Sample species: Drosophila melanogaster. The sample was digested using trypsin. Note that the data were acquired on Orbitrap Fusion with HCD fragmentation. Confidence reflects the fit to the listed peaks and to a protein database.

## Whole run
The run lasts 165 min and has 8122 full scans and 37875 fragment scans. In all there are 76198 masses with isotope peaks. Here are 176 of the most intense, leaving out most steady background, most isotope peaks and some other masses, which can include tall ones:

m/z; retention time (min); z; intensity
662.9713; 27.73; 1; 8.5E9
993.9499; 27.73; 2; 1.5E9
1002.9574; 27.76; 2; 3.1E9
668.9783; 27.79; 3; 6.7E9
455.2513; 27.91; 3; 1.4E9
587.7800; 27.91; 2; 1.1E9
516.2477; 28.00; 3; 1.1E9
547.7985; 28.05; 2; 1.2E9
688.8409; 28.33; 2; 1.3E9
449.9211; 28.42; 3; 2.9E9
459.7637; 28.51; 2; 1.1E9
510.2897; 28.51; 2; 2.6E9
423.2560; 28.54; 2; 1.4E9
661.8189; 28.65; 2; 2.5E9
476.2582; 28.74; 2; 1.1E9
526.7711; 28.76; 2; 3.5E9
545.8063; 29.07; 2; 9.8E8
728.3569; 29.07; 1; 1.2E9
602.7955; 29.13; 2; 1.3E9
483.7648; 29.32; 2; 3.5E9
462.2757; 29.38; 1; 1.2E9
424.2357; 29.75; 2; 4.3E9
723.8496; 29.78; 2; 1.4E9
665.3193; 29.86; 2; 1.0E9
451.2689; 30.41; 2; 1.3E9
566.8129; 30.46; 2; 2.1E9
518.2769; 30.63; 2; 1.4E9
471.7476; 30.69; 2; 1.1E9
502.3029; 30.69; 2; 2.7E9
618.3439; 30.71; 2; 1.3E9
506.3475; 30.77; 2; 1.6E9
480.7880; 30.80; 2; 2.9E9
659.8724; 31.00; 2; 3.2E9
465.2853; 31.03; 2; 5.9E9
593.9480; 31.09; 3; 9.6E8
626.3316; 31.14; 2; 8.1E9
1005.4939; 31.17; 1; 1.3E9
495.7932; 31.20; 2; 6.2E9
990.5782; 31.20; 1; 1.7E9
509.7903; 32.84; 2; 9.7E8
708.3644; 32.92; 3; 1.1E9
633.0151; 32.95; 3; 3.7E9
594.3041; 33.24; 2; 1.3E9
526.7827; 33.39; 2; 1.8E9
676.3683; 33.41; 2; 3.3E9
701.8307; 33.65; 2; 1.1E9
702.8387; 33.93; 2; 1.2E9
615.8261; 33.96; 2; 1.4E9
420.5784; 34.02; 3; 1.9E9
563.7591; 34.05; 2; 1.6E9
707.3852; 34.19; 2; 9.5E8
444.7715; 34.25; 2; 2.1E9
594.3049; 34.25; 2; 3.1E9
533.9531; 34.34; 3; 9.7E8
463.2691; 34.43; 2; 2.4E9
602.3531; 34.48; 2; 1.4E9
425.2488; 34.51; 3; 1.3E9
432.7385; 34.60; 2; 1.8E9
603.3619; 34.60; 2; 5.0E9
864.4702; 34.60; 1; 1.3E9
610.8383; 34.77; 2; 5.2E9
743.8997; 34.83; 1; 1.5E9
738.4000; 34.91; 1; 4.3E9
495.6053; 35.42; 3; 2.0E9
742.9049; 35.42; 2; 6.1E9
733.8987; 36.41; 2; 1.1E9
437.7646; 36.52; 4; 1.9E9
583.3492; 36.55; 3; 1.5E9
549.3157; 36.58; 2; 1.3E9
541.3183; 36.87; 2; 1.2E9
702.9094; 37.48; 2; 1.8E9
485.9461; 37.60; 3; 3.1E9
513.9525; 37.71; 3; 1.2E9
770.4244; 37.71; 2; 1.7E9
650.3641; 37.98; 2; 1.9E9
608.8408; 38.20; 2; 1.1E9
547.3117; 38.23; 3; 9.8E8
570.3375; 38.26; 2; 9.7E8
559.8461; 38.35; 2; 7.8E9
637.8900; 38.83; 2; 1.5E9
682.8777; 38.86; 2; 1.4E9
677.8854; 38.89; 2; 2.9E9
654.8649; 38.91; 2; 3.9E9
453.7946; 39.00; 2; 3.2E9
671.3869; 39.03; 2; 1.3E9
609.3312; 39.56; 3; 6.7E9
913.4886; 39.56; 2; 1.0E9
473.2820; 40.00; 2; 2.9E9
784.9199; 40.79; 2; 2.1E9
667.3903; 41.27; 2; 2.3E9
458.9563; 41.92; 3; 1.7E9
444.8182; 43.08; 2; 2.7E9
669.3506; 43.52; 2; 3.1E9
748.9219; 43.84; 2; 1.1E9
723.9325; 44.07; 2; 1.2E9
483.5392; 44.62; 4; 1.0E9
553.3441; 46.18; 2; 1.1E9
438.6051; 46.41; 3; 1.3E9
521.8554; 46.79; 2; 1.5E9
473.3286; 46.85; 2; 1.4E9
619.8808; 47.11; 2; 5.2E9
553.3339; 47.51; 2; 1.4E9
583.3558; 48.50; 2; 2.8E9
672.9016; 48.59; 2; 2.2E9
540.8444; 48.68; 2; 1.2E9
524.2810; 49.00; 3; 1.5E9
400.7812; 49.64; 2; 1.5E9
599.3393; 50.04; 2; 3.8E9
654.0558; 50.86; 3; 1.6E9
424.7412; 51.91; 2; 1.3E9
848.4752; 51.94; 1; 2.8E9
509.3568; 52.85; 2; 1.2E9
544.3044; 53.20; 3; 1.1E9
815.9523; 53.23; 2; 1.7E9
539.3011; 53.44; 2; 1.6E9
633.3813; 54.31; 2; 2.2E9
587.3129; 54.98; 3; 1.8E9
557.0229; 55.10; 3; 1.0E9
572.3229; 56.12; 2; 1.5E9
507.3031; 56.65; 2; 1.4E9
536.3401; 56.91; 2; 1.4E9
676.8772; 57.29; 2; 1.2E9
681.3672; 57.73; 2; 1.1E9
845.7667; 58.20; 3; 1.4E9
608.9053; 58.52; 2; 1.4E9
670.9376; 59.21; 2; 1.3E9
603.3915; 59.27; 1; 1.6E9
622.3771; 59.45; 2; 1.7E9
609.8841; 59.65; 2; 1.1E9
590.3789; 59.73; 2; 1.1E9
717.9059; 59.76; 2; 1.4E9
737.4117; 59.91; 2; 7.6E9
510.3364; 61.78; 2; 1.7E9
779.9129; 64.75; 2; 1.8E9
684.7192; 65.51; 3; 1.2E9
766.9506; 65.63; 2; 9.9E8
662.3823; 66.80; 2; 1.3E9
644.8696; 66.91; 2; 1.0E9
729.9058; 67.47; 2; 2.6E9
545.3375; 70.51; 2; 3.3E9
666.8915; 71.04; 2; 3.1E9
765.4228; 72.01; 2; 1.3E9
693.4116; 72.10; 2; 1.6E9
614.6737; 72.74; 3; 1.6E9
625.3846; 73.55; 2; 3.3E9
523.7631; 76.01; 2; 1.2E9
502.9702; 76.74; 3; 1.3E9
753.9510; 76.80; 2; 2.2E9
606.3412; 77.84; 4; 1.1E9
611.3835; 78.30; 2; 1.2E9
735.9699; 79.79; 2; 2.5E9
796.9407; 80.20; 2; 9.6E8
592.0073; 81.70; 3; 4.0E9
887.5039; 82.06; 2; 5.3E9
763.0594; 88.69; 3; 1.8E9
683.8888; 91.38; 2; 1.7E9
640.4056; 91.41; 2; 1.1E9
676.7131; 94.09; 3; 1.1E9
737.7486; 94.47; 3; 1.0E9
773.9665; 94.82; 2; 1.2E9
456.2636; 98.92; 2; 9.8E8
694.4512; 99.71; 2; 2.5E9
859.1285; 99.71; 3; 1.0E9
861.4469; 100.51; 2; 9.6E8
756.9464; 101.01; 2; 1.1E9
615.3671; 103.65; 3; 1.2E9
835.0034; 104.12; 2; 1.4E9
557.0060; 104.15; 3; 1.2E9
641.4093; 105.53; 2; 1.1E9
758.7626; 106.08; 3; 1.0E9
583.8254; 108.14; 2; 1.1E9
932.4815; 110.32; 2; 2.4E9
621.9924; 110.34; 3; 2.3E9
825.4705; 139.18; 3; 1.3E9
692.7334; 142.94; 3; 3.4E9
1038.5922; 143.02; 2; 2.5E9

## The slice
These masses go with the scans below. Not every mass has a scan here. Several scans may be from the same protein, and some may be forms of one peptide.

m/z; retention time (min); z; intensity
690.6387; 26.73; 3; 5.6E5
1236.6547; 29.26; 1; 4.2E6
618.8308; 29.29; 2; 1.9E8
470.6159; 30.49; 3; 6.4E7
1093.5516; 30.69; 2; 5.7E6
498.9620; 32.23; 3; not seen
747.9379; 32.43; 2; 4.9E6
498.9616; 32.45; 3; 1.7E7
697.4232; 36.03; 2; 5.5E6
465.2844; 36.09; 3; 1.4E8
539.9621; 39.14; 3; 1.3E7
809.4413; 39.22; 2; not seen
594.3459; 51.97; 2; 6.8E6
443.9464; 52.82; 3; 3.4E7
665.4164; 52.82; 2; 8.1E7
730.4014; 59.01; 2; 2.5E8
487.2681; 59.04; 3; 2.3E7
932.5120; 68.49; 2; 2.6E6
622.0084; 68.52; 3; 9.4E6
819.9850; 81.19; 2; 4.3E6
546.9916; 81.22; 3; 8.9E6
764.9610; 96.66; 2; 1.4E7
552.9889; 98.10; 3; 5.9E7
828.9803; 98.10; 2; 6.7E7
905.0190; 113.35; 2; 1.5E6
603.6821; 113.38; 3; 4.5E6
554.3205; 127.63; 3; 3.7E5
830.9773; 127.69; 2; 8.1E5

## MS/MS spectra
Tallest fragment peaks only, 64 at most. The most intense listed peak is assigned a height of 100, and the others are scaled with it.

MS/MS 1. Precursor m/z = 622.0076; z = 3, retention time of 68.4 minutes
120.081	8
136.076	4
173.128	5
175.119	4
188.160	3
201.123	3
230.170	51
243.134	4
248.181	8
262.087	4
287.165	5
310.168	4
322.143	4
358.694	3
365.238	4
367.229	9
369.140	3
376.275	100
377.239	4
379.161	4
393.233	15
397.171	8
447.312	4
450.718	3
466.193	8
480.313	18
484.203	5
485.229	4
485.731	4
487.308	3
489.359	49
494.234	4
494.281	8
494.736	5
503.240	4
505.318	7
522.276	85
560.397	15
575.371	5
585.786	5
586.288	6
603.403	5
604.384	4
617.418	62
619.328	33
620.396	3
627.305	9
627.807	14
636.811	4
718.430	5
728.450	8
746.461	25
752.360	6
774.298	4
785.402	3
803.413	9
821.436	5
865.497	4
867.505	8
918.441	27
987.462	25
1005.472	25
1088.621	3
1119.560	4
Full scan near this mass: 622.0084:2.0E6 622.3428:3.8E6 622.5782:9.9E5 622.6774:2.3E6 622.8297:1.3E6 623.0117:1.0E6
Potential peptides:
#1 [TMT6plex]-YEPPSDSLEGAIK[TMT6plex]: confident, 99%
From: LD23868p (Dmel\CG16721, Q9W461)
Peak assignments:
136.076 → immonium Y
173.128 → int(SL-28)
201.123 → int(SL)
230.170 → cleaved tag
243.134 → int(LE)
365.238 → a1
376.275 → y1
393.233 → b1
397.171 → int(PPSD)
484.203 → int(PPSDS)
489.359 → y2
494.281 → a2
522.276 → b2
560.397 → y3
617.418 → y4
619.328 → b3
728.450 → y5-18
746.461 → y5
785.402 → b5-18
803.413 → b5
918.441 → b6
987.462 → b7-18
1005.472 → b7

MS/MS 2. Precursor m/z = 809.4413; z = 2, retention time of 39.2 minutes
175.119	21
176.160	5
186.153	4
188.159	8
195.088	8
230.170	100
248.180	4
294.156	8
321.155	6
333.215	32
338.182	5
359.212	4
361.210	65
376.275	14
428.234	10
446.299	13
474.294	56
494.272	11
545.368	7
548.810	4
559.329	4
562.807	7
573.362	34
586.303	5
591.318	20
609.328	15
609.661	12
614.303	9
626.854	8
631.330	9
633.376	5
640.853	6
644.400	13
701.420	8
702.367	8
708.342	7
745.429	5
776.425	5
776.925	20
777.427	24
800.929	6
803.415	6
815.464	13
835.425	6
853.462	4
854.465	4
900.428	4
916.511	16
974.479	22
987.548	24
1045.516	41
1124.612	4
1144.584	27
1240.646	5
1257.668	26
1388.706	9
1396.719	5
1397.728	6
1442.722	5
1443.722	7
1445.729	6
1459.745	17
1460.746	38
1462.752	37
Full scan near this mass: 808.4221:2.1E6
Potential peptides:
#1 [TMT6plex]-MLVAGNTAHGVYR: confident, 99%
From: RE51958p (CG6045, Q86NS1)
Peak assignments:
175.119 → y1
195.088 → int(HG)
230.170 → cleaved tag
294.156 → int(HGV)
321.155 → y2-17
333.215 → a1
338.182 → y2
361.210 → b1
446.299 → a2
474.294 → b2
494.272 → y4
545.368 → a3
562.807 → b9^2
573.362 → b3
591.318 → b10^2
614.303 → y5-17
631.330 → y5
640.853 → b11^2
644.400 → b4
701.420 → b5
702.367 → y6
800.929 → precursor-17^2
803.415 → y7
815.464 → b6
900.428 → y8-17
916.511 → b7
974.479 → y9
987.548 → b8
1045.516 → y10
1124.612 → b9
1144.584 → y11
1240.646 → y12-17
1257.668 → y12

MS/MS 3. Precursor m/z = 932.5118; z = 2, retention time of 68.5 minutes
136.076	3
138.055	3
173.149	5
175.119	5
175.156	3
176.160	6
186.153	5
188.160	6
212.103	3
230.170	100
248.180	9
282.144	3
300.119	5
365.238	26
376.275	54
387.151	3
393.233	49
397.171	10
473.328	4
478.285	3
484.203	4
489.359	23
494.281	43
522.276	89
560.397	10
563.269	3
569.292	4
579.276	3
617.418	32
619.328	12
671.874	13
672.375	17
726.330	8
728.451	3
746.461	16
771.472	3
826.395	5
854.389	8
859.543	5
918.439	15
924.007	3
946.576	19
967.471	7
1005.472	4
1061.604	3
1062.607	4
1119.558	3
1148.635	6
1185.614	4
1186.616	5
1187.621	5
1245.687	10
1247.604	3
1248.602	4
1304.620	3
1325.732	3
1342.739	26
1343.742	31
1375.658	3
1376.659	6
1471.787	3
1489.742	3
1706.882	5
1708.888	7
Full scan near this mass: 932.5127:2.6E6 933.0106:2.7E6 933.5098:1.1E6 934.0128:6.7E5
The same neutral mass as scan 1, at another charge and at about the same time. Recurring here: that scan's b3, b6, b7, y1, y2, y3, y4 and y5.
Potential peptides:
#1 [TMT6plex]-YEPPSDSLEGAIK[TMT6plex]: confident, 99%
From: LD23868p (Dmel\CG16721, Q9W461)
Peak assignments:
136.076 → immonium Y
230.170 → cleaved tag
282.144 → int(PPS)
300.119 → int(PSD)
365.238 → a1
376.275 → y1
387.151 → int(PSDS)
393.233 → b1
397.171 → int(PPSD)
484.203 → int(PPSDS)
489.359 → y2
494.281 → a2
522.276 → b2
560.397 → y3
617.418 → y4
619.328 → b3
671.874 → y11^2
672.375 → y11^2 13C
728.451 → y5-18
746.461 → y5
859.543 → y6
918.439 → b6
946.576 → y7
1005.472 → b7
1061.604 → y8
1148.635 → y9
1245.687 → y10
1247.604 → b9
1248.602 → b9 13C
1304.620 → b10
1342.739 → y11
1343.742 → y11 13C
1375.658 → b11
1471.787 → y12

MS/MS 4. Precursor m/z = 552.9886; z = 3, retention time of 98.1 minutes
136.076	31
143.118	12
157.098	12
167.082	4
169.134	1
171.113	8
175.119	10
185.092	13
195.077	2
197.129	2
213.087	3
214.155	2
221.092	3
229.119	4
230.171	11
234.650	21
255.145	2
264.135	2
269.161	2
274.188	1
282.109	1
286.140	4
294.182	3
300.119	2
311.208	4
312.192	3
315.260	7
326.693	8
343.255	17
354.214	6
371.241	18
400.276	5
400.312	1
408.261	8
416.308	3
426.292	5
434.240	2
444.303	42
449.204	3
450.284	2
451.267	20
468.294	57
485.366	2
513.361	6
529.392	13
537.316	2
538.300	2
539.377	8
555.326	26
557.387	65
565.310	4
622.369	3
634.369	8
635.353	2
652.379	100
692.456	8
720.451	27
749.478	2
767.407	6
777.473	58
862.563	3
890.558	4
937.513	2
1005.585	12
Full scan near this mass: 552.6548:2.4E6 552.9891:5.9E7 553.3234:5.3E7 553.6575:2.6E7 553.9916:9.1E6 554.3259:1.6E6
Potential peptides:
#1 [TMT6plex]-LTLYGLDPSPPVR: confident, 99%
From: RE21095p (GstE6, Q7JZM3)
Peak assignments:
136.076 → immonium Y
143.118 → int(GL-28)
157.098 → int(PS-28)
167.082 → int(PS-18)
169.134 → int(PV-28)
171.113 → int(GL)
175.119 → y1
185.092 → int(PS)
197.129 → int(PV)
213.087 → int(DP)
221.092 → int(YG)
229.119 → int(LD)
230.171 → cleaved tag
234.650 → y4^2
269.161 → y5-18^2
274.188 → y2
282.109 → int(DPS-18)
286.140 → int(GLD)
294.182 → int(PPV)
300.119 → int(DPS)
315.260 → a1
326.693 → y6^2
343.255 → b1
354.214 → y3-17
371.241 → y3
416.308 → a2
426.292 → b2-18
444.303 → b2
449.204 → int(YGLD)
450.284 → y4-18
451.267 → y4-17
468.294 → y4
529.392 → a3
537.316 → y5-18
538.300 → y5-17
539.377 → b3-18
555.326 → y5
557.387 → b3
634.369 → y6-18
635.353 → y6-17
652.379 → y6
692.456 → a4
720.451 → b4
749.478 → a5
767.407 → y7
777.473 → b5
862.563 → a6
890.558 → b6
937.513 → y9
1005.585 → b7

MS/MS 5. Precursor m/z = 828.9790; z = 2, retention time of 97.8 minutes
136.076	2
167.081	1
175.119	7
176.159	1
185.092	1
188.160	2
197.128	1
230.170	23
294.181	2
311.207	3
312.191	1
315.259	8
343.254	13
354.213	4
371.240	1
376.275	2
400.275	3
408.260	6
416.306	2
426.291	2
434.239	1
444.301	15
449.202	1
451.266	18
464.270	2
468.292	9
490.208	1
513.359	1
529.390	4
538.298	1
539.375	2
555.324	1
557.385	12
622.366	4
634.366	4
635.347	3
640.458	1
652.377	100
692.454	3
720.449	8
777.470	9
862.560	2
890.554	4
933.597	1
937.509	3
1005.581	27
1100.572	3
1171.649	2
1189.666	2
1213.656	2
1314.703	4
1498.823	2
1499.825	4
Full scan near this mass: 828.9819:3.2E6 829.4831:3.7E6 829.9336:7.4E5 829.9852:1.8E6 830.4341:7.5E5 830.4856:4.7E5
Same neutral mass as scan 4, at another charge and at about the same time. The peaks in common include that scan's b6, b7, y1, y3, y4, y5, y6 and y9.
Potential peptides:
#1 [TMT6plex]-LTLYGLDPSPPVR: confident, 99%
From: RE21095p (GstE6, Q7JZM3)
Peak assignments:
136.076 → immonium Y
167.081 → int(PS-18)
175.119 → y1
185.092 → int(PS)
197.128 → int(PV)
230.170 → cleaved tag
294.181 → int(PPV)
315.259 → a1
343.254 → b1
354.213 → y3-17
371.240 → y3
416.306 → a2
426.291 → b2-18
444.301 → b2
449.202 → int(YGLD)
451.266 → y4-17
468.292 → y4
529.390 → a3
538.298 → y5-17
539.375 → b3-18
555.324 → y5
557.385 → b3
634.366 → y6-18
635.347 → y6-17
652.377 → y6
692.454 → a4
720.449 → b4
777.470 → b5
862.560 → a6
890.554 → b6
937.509 → y9
1005.581 → b7
1100.572 → y10
1171.649 → b9-18
1189.666 → b9
1213.656 → y11
1314.703 → y12

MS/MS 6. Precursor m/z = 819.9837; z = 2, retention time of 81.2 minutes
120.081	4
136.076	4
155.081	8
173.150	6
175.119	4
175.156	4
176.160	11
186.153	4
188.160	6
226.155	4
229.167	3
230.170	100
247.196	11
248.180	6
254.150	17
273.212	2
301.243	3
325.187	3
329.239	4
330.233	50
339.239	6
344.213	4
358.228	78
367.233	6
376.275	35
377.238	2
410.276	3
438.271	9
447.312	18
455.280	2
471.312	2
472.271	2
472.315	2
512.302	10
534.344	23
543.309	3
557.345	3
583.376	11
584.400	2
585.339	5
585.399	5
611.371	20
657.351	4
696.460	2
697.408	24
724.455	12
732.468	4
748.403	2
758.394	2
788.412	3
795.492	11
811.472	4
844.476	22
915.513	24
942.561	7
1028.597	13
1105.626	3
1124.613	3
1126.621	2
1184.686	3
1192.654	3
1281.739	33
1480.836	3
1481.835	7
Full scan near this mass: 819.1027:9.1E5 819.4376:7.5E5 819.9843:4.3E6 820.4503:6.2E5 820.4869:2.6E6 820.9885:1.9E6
Potential peptides:
#1 [TMT6plex]-QPGVIAFYSAK[TMT6plex]: confident, 99%
From: RE51958p (CG6045, Q86NS1)
Peak assignments:
120.081 → immonium F
136.076 → immonium Y
155.081 → int(PG)
230.170 → cleaved tag
254.150 → int(PGV)
330.233 → a1
358.228 → b1
367.233 → int(PGVI)
376.275 → y1
438.271 → int(PGVIA)
447.312 → y2
455.280 → b2
512.302 → b3
534.344 → y3
583.376 → a4
585.339 → int(PGVIAF)
611.371 → b4
696.460 → a5
697.408 → y4
724.455 → b5
795.492 → b6
811.472 → precursor-17^2
844.476 → y5
915.513 → y6
942.561 → b7
1028.597 → y7
1105.626 → b8
1184.686 → y9
1192.654 → b9
1281.739 → y10

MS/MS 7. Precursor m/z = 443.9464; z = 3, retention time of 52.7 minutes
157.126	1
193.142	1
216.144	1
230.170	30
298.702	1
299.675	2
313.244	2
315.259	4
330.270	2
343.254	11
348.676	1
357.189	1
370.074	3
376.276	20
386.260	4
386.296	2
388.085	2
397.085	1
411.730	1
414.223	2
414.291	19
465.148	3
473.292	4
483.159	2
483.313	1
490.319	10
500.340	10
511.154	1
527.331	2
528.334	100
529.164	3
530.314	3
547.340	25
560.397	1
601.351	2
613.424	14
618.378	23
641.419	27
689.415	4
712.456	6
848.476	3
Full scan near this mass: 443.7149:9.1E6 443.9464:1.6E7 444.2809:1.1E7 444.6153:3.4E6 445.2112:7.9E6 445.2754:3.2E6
Potential peptides:
#1 [TMT6plex]-LANIAAGNK[TMT6plex]: confident, 99%
From: RE51958p (CG6045, Q86NS1)
Peak assignments:
230.170 → cleaved tag
315.259 → a1
343.254 → b1
376.276 → y1
386.296 → a2
414.291 → b2
473.292 → y2-17
490.319 → y2
500.340 → a3
528.334 → b3
530.314 → y3-17
547.340 → y3
601.351 → y4-17
613.424 → a4
618.378 → y4
641.419 → b4
689.415 → y5
712.456 → b5

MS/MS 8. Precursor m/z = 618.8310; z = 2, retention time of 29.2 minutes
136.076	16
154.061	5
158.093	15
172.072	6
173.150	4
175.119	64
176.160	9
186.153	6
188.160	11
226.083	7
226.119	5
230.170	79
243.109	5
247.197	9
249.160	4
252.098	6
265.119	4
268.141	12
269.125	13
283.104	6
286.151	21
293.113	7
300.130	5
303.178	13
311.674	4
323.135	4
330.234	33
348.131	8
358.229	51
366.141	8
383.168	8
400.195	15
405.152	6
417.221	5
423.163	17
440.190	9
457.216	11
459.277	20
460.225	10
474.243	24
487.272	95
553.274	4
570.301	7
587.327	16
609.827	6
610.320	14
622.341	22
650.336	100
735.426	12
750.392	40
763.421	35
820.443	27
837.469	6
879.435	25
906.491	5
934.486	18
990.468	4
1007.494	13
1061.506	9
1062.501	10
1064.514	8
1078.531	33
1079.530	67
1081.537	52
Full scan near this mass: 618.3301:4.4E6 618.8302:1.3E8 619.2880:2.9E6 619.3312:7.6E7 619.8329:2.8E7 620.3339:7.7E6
Potential peptides:
#1 [TMT6plex]-QEYIGNQR: confident, 99%
From: Esterase-6 (Est-6, P08171)
Peak assignments:
136.076 → immonium Y
158.093 → y1-17
172.072 → int(GN)
175.119 → y1
230.170 → cleaved tag
243.109 → int(NQ)
265.119 → int(EY-28)
286.151 → y2-17
293.113 → int(EY)
300.130 → int(GNQ)
303.178 → y2
330.234 → a1
358.229 → b1
400.195 → y3-17
417.221 → y3
457.216 → y4-17
459.277 → a2
474.243 → y4
487.272 → b2
570.301 → y5-17
587.327 → y5
609.827 → precursor-18^2
610.320 → precursor-17^2
622.341 → a3
650.336 → b3
735.426 → a4
750.392 → y6
763.421 → b4
820.443 → b5
879.435 → y7
906.491 → a6
934.486 → b6

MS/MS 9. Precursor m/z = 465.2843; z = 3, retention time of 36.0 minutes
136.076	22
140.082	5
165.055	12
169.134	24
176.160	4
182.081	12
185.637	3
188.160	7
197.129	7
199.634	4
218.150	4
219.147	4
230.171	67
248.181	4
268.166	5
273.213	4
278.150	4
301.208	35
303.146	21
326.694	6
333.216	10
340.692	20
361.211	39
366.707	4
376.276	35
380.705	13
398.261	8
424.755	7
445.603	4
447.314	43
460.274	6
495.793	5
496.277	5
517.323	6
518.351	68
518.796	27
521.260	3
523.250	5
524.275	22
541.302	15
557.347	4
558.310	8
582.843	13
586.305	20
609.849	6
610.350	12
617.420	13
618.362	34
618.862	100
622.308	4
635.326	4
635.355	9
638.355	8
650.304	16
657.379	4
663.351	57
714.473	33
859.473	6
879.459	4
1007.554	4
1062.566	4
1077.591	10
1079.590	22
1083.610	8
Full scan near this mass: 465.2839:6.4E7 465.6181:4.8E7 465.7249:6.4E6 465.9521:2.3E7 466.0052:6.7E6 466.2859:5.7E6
Potential peptides:
#1 [TMT6plex]-MYRPVAAK[TMT6plex]: confident, 99%
From: RE31024p (CG3192-RB, C7LAB3)
Peak assignments:
136.076 → immonium Y
230.171 → cleaved tag
268.166 → int(PVA)
333.216 → a1
340.692 → b3^2
361.211 → b1
376.276 → y1
380.705 → b4-17^2
447.314 → y2
496.277 → a2
517.323 → y7^2
518.351 → y3
524.275 → b2
617.420 → y4
663.351 → b3-17
714.473 → y5
859.473 → b5-17

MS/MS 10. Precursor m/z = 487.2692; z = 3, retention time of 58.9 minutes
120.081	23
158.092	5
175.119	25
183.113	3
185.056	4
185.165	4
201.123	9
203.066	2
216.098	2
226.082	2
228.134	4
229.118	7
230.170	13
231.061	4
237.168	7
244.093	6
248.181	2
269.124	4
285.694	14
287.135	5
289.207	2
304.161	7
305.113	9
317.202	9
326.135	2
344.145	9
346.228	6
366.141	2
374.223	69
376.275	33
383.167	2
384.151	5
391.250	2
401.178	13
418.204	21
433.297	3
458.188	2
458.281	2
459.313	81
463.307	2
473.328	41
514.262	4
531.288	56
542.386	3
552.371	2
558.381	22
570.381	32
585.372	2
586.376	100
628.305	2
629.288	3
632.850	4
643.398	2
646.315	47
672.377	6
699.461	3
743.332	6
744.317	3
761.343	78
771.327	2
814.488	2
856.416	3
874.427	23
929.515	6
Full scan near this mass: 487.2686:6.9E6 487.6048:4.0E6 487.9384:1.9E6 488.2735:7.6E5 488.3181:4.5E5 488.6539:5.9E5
Potential peptides:
#1 [TMT6plex]-SGIVIDDLNER: confident, 99%
From: Esterase-6 (Est-6, P08171)
Peak assignments:
158.092 → y1-17
175.119 → y1
201.123 → int(ID-28)
203.066 → int(DD-28)
216.098 → int(NE-28)
226.082 → int(NE-18)
228.134 → int(LN)
229.118 → int(ID)
230.170 → cleaved tag
231.061 → int(DD)
244.093 → int(NE)
287.135 → y2-17
289.207 → a1
304.161 → y2
317.202 → b1
344.145 → int(IDD)
346.228 → a2
374.223 → b2
401.178 → y3-17
418.204 → y3
458.188 → int(DDLN)
459.313 → a3
514.262 → y4-17
531.288 → y4
558.381 → a4
586.376 → b4
628.305 → y5-18
629.288 → y5-17
646.315 → y5
699.461 → b5
743.332 → y6-18
744.317 → y6-17
761.343 → y6
814.488 → b6
856.416 → y7-18
874.427 → y7
929.515 → b7

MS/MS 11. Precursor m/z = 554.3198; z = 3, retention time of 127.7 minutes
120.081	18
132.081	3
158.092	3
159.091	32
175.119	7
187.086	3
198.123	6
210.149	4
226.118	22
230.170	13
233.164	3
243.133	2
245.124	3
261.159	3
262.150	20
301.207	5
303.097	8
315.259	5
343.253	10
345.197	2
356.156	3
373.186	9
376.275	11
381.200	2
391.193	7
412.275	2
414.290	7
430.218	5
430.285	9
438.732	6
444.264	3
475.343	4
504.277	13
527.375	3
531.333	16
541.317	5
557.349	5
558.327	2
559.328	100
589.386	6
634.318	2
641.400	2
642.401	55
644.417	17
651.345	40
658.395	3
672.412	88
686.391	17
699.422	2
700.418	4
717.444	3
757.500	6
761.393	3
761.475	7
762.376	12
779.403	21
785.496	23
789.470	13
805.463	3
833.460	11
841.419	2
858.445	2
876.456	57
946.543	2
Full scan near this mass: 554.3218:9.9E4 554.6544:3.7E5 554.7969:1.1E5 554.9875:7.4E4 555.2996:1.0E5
Potential peptides:
#1 [TMT6plex]-ISELLPQFLESR: confident, 99%
From: RE51958p (CG6045, Q86NS1)
Peak assignments:
120.081 → immonium F
158.092 → y1-17
175.119 → y1
198.123 → int(PQ-28)
226.118 → int(PQ)
230.170 → cleaved tag
233.164 → int(FL-28)
243.133 → int(EL)
245.124 → y2-17
261.159 → int(FL)
262.150 → y2
315.259 → a1
343.253 → b1
373.186 → y3-18
381.200 → y6-18^2
391.193 → y3
412.275 → b2-18
430.218 → y7-17^2
430.285 → b2
438.732 → y7^2
504.277 → y4
531.333 → a3
541.317 → b3-18
559.328 → b3
634.318 → y5-17
644.417 → a4
651.345 → y5
672.412 → b4
757.500 → a5
761.393 → y6-18
762.376 → y6-17
779.403 → y6
785.496 → b5
858.445 → y7-18
876.456 → y7
Looks chimeric with: [TMT6plex]-DVLEFLQNVK[TMT6plex]/3 at m/z 555.00, with y1 376.275, b2 444.264, y2 475.343, b3 557.349, y3 589.386, b4 686.391, y4 717.444, b5 833.460, b6 946.543

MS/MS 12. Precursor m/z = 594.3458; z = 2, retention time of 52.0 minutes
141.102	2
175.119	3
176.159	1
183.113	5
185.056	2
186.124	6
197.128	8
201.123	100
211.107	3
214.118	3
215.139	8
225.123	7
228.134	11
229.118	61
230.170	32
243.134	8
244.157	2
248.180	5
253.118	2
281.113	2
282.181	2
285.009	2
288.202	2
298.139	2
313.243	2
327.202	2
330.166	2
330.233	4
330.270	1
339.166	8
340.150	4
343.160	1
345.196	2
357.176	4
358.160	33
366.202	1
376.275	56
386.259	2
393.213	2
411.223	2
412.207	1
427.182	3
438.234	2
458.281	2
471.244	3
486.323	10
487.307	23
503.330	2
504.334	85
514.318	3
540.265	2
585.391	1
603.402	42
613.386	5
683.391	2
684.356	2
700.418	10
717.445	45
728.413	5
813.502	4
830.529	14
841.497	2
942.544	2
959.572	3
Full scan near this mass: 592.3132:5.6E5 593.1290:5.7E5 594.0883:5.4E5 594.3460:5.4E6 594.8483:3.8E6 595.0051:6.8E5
Potential peptides:
#1 [Acetyl]-SDIINNLK[TMT6plex]: tentative, 40%
#2 [Acetyl]-SDININLK[TMT6plex]: doubtful, 35%
Peak assignments for the first candidate:
230.170 → cleaved tag
330.166 → a3
340.150 → b3-18
358.160 → b3
376.275 → y1
471.244 → b4
585.391 → y3-18
603.402 → y3
700.418 → y4-17
717.445 → y4
813.502 → y5-17
830.529 → y5

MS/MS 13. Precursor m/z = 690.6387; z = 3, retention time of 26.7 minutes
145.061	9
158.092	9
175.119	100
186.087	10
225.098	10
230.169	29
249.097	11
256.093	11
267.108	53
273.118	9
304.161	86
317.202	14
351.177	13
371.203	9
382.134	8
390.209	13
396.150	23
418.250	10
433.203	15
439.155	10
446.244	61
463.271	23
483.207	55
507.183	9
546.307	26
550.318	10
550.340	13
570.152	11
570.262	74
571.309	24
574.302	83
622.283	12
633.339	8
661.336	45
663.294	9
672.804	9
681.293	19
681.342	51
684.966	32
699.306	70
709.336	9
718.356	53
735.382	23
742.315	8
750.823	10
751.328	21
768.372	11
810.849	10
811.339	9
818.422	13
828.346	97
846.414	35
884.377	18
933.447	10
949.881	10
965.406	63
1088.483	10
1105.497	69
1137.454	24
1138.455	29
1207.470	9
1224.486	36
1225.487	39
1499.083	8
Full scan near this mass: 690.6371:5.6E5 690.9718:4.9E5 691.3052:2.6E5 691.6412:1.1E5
Potential peptides:
#1 [TMT6plex]-SEQSGQSGDHEEHEER: confident, 99%
From: LD23868p (Dmel\CG16721, Q9W461)
Peak assignments:
145.061 → int(SG)
158.092 → y1-17
175.119 → y1
186.087 → int(GQ)
230.169 → cleaved tag
249.097 → int(HE-18)
267.108 → int(HE)
273.118 → int(QSG)
304.161 → y2
317.202 → b1
382.134 → int(DHE)
396.150 → int(HEE)
418.250 → a2
433.203 → y3
439.155 → int(GDHE)
446.244 → b2
483.207 → y7^2
546.307 → a3
570.262 → y4
574.302 → b3
633.339 → a4
661.336 → b4
681.293 → y5-18
684.966 → precursor-17^3
699.306 → y5
718.356 → b5
742.315 → b12-17^2
750.823 → b12^2
818.422 → a6
828.346 → y6
846.414 → b6
933.447 → b7
965.406 → y7
1105.497 → b9
1137.454 → y9
1138.455 → y9 13C
1207.470 → y10-17
1224.486 → y10
1225.487 → y10 13C

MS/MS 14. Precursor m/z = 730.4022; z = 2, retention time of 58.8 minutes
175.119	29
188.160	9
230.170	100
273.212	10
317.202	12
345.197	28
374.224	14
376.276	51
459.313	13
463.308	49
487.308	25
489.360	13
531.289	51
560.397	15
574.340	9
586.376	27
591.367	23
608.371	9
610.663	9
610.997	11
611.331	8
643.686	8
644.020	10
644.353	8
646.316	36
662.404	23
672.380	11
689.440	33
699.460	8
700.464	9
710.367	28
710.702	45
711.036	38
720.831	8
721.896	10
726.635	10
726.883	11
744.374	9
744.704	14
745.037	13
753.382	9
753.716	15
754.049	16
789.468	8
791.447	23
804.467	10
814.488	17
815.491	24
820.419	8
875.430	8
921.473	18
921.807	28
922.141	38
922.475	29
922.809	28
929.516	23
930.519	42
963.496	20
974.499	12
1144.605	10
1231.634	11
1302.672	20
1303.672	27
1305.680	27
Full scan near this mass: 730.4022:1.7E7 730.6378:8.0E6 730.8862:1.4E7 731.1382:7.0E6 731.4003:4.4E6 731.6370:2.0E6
Same neutral mass as scan 10, in a different charge state and at about the same time. Recurring here: scan 10's b2, b4, b5, b6, b7, y1, y4 and y5.
Potential peptides:
#1 [TMT6plex]-SGIVIDDLNER: confident, 99%
From: Esterase-6 (Est-6, P08171)
Peak assignments:
175.119 → y1
230.170 → cleaved tag
317.202 → b1
374.224 → b2
459.313 → a3
487.308 → b3
531.289 → y4
586.376 → b4
646.316 → y5
699.460 → b5
814.488 → b6
929.516 → b7

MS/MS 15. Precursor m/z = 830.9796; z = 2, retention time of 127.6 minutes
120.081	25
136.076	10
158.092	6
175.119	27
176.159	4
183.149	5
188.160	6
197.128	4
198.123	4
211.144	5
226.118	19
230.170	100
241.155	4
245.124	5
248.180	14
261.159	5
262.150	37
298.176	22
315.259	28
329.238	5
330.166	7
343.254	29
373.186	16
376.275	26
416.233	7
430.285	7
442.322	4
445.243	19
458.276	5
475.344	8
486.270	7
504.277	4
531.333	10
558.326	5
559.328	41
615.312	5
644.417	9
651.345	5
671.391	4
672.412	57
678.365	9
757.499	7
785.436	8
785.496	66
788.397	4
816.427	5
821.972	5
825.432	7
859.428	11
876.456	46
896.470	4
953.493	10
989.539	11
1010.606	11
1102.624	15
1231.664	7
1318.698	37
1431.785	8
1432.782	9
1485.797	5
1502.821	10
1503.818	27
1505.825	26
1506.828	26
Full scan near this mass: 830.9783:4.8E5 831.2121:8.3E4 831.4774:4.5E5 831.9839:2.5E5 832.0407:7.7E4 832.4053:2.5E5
The same neutral mass as scan 11, at another charge and at about the same time. Recurring here: scan 11's b3, b4, b5, y1, y2, y4, y5 and y7.
Potential peptides:
#1 [TMT6plex]-ISELLPQFLESR: confident, 99%
From: RE51958p (CG6045, Q86NS1)
Peak assignments:
120.081 → immonium F
158.092 → y1-17
175.119 → y1
183.149 → int(LP-28)
198.123 → int(PQ-28)
211.144 → int(LP)
226.118 → int(PQ)
230.170 → cleaved tag
245.124 → y2-17
261.159 → int(FL)
262.150 → y2
315.259 → a1
330.166 → int(SEL)
343.254 → b1
373.186 → y3-18
430.285 → b2
486.270 → y4-18
504.277 → y4
531.333 → a3
559.328 → b3
615.312 → int(PQFLE)
644.417 → a4
651.345 → y5
672.412 → b4
757.499 → a5
785.496 → b5
821.972 → precursor-18^2
859.428 → y7-17
876.456 → y7
989.539 → y8
1010.606 → b7
1102.624 → y9
1231.664 → y10
1318.698 → y11

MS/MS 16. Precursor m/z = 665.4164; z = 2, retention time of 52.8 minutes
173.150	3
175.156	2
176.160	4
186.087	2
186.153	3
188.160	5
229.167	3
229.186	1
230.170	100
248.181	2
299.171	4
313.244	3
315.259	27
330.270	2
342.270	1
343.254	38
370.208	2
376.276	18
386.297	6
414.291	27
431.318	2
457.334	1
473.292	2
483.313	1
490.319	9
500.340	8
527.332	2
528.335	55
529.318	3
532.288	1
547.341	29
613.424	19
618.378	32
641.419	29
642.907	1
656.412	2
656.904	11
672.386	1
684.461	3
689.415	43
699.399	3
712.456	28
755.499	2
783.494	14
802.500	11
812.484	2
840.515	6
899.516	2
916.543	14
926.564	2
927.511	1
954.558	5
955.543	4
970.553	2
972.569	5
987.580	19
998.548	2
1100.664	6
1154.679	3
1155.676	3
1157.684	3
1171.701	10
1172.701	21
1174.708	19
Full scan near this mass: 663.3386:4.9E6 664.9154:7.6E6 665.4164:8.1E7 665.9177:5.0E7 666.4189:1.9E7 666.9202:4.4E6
Same neutral mass as scan 7, at another charge and at about the same time. Recurring here: scan 7's b3, b4, b5, y1, y2, y3, y4 and y5.
Potential peptides:
#1 [TMT6plex]-LANIAAGNK[TMT6plex]: confident, 99%
From: RE51958p (CG6045, Q86NS1)
Peak assignments:
186.087 → int(AN)
230.170 → cleaved tag
299.171 → int(ANI)
315.259 → a1
343.254 → b1
370.208 → int(ANIA)
376.276 → y1
386.297 → a2
414.291 → b2
473.292 → y2-17
490.319 → y2
500.340 → a3
528.335 → b3
547.341 → y3
613.424 → a4
618.378 → y4
641.419 → b4
656.412 → precursor-18^2
656.904 → precursor-17^2
672.386 → y5-17
684.461 → a5
689.415 → y5
712.456 → b5
755.499 → a6
783.494 → b6
802.500 → y6
840.515 → b7
899.516 → y7-17
916.543 → y7
926.564 → a8
954.558 → b8
970.553 → y8-17
987.580 → y8

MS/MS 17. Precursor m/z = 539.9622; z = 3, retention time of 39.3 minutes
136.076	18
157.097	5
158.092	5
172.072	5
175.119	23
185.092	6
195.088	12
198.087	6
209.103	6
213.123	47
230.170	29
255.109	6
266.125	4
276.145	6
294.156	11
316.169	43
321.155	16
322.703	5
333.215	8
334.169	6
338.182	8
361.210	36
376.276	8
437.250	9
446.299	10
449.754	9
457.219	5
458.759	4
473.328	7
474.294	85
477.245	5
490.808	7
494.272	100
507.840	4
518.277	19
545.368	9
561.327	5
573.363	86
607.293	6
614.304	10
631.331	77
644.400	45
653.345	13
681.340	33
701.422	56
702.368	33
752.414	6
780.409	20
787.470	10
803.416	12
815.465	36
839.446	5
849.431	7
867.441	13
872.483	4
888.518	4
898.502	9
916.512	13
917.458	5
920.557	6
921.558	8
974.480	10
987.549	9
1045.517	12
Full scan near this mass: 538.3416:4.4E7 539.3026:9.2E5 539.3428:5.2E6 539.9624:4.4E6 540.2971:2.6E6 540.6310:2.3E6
The same neutral mass as scan 2, in a different charge state and at about the same time. The peaks in common include scan 2's y1, y2, y4, y5, y6, y7, y9 and y10.
Potential peptides:
#1 [TMT6plex]-MLVAGNTAHGVYR: confident, 99%
From: RE51958p (CG6045, Q86NS1)
Peak assignments:
136.076 → immonium Y
157.097 → int(GV)
158.092 → y1-17
172.072 → int(GN)
175.119 → y1
195.088 → int(HG)
209.103 → int(AH)
230.170 → cleaved tag
266.125 → int(AHG)
294.156 → int(HGV)
316.169 → y5^2
321.155 → y2-17
333.215 → a1
338.182 → y2
361.210 → b1
437.250 → y3
446.299 → a2
457.219 → int(HGVY)
474.294 → b2
477.245 → y4-17
494.272 → y4
545.368 → a3
573.363 → b3
614.304 → y5-17
631.331 → y5
644.400 → b4
701.422 → b5
702.368 → y6
787.470 → a6
803.416 → y7
815.465 → b6
888.518 → a7
898.502 → b7-18
916.512 → b7
917.458 → y8
974.480 → y9
987.549 → b8
1045.517 → y10

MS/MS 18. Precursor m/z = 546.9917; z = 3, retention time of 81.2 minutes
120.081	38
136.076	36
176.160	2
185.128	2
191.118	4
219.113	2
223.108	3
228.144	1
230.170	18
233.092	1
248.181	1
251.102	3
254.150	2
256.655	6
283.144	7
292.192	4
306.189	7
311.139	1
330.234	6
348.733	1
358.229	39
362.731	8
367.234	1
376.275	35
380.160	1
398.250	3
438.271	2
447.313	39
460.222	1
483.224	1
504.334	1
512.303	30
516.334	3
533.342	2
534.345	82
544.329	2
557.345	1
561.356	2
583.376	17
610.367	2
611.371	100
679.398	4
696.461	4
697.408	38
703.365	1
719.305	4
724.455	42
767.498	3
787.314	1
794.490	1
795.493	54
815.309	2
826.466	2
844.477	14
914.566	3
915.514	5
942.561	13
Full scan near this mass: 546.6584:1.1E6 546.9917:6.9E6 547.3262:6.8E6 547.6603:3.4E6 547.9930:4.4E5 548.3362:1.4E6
The same neutral mass as scan 6, at another charge and at about the same time. The peaks in common include that scan's b6, b7, y1, y2, y3, y4, y5 and y6.
Potential peptides:
#1 [TMT6plex]-QPGVIAFYSAK[TMT6plex]: confident, 99%
From: RE51958p (CG6045, Q86NS1)
Peak assignments:
120.081 → immonium F
136.076 → immonium Y
185.128 → int(IA)
191.118 → int(AF-28)
219.113 → int(AF)
223.108 → int(YS-28)
230.170 → cleaved tag
233.092 → int(YS-18)
251.102 → int(YS)
254.150 → int(PGV)
283.144 → int(FY-28)
311.139 → int(FY)
330.234 → a1
358.229 → b1
367.234 → int(PGVI)
376.275 → y1
438.271 → int(PGVIA)
447.313 → y2
512.303 → b3
516.334 → y3-18
534.345 → y3
583.376 → a4
611.371 → b4
679.398 → y4-18
696.461 → a5
697.408 → y4
724.455 → b5
767.498 → a6
795.493 → b6
826.466 → y5-18
844.477 → y5
914.566 → a7
915.514 → y6
942.561 → b7

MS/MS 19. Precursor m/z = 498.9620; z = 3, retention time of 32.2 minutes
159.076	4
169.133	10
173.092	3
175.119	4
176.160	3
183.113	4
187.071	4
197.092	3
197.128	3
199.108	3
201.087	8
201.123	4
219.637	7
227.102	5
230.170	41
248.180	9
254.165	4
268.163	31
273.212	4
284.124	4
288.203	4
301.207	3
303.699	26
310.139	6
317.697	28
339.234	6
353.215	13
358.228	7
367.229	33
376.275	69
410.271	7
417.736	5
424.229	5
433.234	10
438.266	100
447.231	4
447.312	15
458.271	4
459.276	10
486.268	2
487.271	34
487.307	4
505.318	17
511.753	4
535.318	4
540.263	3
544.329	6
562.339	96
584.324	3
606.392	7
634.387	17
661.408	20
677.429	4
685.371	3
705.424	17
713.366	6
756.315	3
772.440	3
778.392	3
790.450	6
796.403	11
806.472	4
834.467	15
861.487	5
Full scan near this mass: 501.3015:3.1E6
Potential peptides:
#1 [TMT6plex]-HAPVAEVGEK[TMT6plex]: confident, 99%
From: RE51958p (CG6045, Q86NS1)
Peak assignments:
159.076 → int(GE-28)
169.133 → int(PV-28)
173.092 → int(AE-28)
187.071 → int(GE)
197.128 → int(PV)
201.087 → int(AE)
219.637 → b2^2
230.170 → cleaved tag
268.163 → b3^2
317.697 → b4^2
339.234 → a1
353.215 → b5^2
367.229 → b1
376.275 → y1
410.271 → a2
417.736 → b6^2
438.266 → b2
487.307 → y2-18
505.318 → y2
535.318 → b3
544.329 → y3-18
562.339 → y3
606.392 → a4
634.387 → b4
661.408 → y4
677.429 → a5
705.424 → b5
772.440 → y5-18
790.450 → y5
806.472 → a6
834.467 → b6
861.487 → y6

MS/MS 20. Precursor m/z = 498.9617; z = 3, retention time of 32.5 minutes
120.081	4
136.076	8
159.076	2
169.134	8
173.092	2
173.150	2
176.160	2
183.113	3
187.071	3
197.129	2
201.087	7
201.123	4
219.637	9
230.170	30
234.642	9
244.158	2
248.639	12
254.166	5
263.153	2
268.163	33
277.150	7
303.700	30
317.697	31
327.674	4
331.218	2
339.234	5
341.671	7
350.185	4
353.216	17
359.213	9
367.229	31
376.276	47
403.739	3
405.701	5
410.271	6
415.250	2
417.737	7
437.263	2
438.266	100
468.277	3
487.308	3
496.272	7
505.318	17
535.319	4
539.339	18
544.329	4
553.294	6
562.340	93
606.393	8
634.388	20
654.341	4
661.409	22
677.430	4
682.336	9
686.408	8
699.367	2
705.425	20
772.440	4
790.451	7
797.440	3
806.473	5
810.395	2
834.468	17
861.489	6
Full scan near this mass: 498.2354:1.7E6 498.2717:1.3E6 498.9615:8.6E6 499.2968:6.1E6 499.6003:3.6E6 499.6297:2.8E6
The same precursor as scan 19 and at about the same time. Shared peaks include scan 19's b6, b6^2, y1, y2, y3, y4, y5 and y6.
Potential peptides:
#1 [TMT6plex]-HAPVAEVGEK[TMT6plex]: confident, 99%
From: RE51958p (CG6045, Q86NS1)
Peak assignments:
159.076 → int(GE-28)
169.134 → int(PV-28)
173.092 → int(AE-28)
187.071 → int(GE)
197.129 → int(PV)
201.087 → int(AE)
219.637 → b2^2
230.170 → cleaved tag
244.158 → y2-18^2
268.163 → b3^2
317.697 → b4^2
339.234 → a1
353.216 → b5^2
367.229 → b1
376.276 → y1
410.271 → a2
417.737 → b6^2
438.266 → b2
487.308 → y2-18
505.318 → y2
535.319 → b3
544.329 → y3-18
562.340 → y3
606.393 → a4
634.388 → b4
661.409 → y4
677.430 → a5
705.425 → b5
772.440 → y5-18
790.451 → y5
806.473 → a6
834.468 → b6
861.489 → y6
Looks chimeric with: [TMT6plex]-EHGEQFYK[TMT6plex]/3 at m/z 499.27, with b2 496.272, y2 539.339, b3 553.294, b4 682.336, y3 686.408, b5 810.395

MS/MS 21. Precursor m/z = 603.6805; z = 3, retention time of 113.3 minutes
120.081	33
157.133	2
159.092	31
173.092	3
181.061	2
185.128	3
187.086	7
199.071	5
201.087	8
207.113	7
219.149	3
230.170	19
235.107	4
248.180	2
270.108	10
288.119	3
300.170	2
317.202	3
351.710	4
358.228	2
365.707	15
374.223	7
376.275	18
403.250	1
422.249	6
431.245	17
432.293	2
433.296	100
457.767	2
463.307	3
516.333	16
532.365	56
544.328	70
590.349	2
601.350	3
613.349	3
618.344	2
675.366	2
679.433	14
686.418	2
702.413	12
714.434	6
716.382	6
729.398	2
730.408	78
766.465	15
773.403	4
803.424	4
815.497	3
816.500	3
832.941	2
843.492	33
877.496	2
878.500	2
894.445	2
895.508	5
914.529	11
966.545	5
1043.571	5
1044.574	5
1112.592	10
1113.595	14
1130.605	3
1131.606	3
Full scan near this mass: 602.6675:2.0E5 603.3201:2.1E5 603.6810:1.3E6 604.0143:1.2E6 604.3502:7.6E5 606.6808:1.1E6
Potential peptides:
#1 [TMT6plex]-SNLWIAESFVGK[TMT6plex]: confident, 99%
From: Large ribosomal subunit protein uL22m (mRpL22, Q9VXB5)
Peak assignments:
120.081 → immonium F
157.133 → int(IA-28)
159.092 → immonium W
173.092 → int(AE-28)
185.128 → int(IA)
201.087 → int(AE)
207.113 → int(SF-28)
230.170 → cleaved tag
235.107 → int(SF)
270.108 → int(AES-18)
288.119 → int(AES)
300.170 → int(LW)
317.202 → b1
376.275 → y1
403.250 → a2
431.245 → b2
433.296 → y2
516.333 → a3
532.365 → y3
544.328 → b3
679.433 → y4
702.413 → a4
730.408 → b4
766.465 → y5
815.497 → a5
843.492 → b5
877.496 → y6-18
878.500 → y6-18 13C
895.508 → y6
914.529 → b6
966.545 → y7
1043.571 → b7
1044.574 → b7 13C
1112.592 → b8-18
1130.605 → b8
1131.606 → b8 13C

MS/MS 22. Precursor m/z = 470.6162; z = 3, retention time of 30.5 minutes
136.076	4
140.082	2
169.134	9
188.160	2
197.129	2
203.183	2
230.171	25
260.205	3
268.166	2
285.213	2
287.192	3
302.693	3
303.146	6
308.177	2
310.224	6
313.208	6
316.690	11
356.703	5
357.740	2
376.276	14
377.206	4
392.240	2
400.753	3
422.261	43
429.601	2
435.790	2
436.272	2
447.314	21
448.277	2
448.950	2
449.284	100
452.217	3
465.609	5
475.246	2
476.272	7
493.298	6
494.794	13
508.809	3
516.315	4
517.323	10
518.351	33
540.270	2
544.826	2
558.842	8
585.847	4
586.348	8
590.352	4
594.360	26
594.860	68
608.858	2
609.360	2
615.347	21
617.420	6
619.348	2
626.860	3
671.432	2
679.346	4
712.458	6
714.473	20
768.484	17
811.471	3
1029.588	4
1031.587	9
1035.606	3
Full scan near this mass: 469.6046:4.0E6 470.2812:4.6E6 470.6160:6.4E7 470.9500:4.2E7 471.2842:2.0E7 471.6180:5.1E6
Against scan 9, this peptide measures about 16.00 Da heavier. The peaks in common include that scan's y1, y2, y3, y4, y5 and y7^2. Moved by the same mass: that scan's b1 to 377.206, b2 to 540.270.
Potential peptides:
#1 [TMT6plex]-M[Oxidation]YRPVAAK[TMT6plex]: confident, 99%
From: RE31024p (CG3192-RB, C7LAB3)
Peak assignments:
136.076 → immonium Y
230.171 → cleaved tag
268.166 → int(PVA)
357.740 → y5^2
376.276 → y1
377.206 → b1
435.790 → y6^2
447.314 → y2
449.284 → precursor-64^3
476.272 → b2-64
508.809 → y7-17^2
517.323 → y7^2
518.351 → y3
540.270 → b2
617.420 → y4
679.346 → b3-17
714.473 → y5

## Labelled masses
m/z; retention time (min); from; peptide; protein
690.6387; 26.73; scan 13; [TMT6plex]-SEQSGQSGDHEEHEER; LD23868p (Q9W461)
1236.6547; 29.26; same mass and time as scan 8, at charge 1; [TMT6plex]-QEYIGNQR; Est-6
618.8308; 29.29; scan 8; [TMT6plex]-QEYIGNQR; Est-6
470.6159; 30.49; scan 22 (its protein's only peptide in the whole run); [TMT6plex]-M[Oxidation]YRPVAAK[TMT6plex]; RE31024p (C7LAB3) (rests on one peptide)
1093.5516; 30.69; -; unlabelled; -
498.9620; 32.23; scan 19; [TMT6plex]-HAPVAEVGEK[TMT6plex]; RE51958p (Q86NS1)
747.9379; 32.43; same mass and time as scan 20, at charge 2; [TMT6plex]-HAPVAEVGEK[TMT6plex]; RE51958p (Q86NS1)
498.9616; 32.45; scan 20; [TMT6plex]-HAPVAEVGEK[TMT6plex]; RE51958p (Q86NS1)
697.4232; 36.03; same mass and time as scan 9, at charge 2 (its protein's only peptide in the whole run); [TMT6plex]-MYRPVAAK[TMT6plex]; RE31024p (C7LAB3) (rests on one peptide)
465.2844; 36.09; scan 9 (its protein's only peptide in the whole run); [TMT6plex]-MYRPVAAK[TMT6plex]; RE31024p (C7LAB3) (rests on one peptide)
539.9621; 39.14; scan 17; [TMT6plex]-MLVAGNTAHGVYR; RE51958p (Q86NS1)
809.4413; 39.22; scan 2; [TMT6plex]-MLVAGNTAHGVYR; RE51958p (Q86NS1)
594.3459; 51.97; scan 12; [Acetyl]-SDIINNLK[TMT6plex] (only a guess); -
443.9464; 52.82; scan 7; [TMT6plex]-LANIAAGNK[TMT6plex]; RE51958p (Q86NS1)
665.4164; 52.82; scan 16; [TMT6plex]-LANIAAGNK[TMT6plex]; RE51958p (Q86NS1)
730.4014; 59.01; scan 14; [TMT6plex]-SGIVIDDLNER; Est-6
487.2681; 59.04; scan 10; [TMT6plex]-SGIVIDDLNER; Est-6
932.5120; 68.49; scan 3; [TMT6plex]-YEPPSDSLEGAIK[TMT6plex]; LD23868p (Q9W461)
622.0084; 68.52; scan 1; [TMT6plex]-YEPPSDSLEGAIK[TMT6plex]; LD23868p (Q9W461)
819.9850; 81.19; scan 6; [TMT6plex]-QPGVIAFYSAK[TMT6plex]; RE51958p (Q86NS1)
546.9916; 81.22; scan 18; [TMT6plex]-QPGVIAFYSAK[TMT6plex]; RE51958p (Q86NS1)
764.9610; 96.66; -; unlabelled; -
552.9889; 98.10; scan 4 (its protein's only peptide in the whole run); [TMT6plex]-LTLYGLDPSPPVR; GstE6 (rests on one peptide)
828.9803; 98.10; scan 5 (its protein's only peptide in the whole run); [TMT6plex]-LTLYGLDPSPPVR; GstE6 (rests on one peptide)
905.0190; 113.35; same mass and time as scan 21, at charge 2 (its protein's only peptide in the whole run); [TMT6plex]-SNLWIAESFVGK[TMT6plex]; mRpL22 (rests on one peptide)
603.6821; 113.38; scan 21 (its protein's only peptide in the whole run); [TMT6plex]-SNLWIAESFVGK[TMT6plex]; mRpL22 (rests on one peptide)
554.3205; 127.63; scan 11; [TMT6plex]-ISELLPQFLESR; RE51958p (Q86NS1)
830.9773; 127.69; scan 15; [TMT6plex]-ISELLPQFLESR; RE51958p (Q86NS1)

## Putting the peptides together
- Scans 1, 3 and 13: 2 peptides of LD23868p (Dmel\CG16721, Q9W461). These scans cover residues 8-23 and 84-96 of its 494 residues.
- Scans 2, 6, 7, 11, 15, 16, 17, 18, 19 and 20: 5 peptides of RE51958p (CG6045, Q86NS1). These scans cover residues 227-239, 489-498, 581-591 and 906-926 of its 1254 residues.
- Scans 8, 10 and 14: 2 peptides of Esterase-6 (Est-6, P08171). These scans cover residues 354-364 and 393-400 of its 544 residues.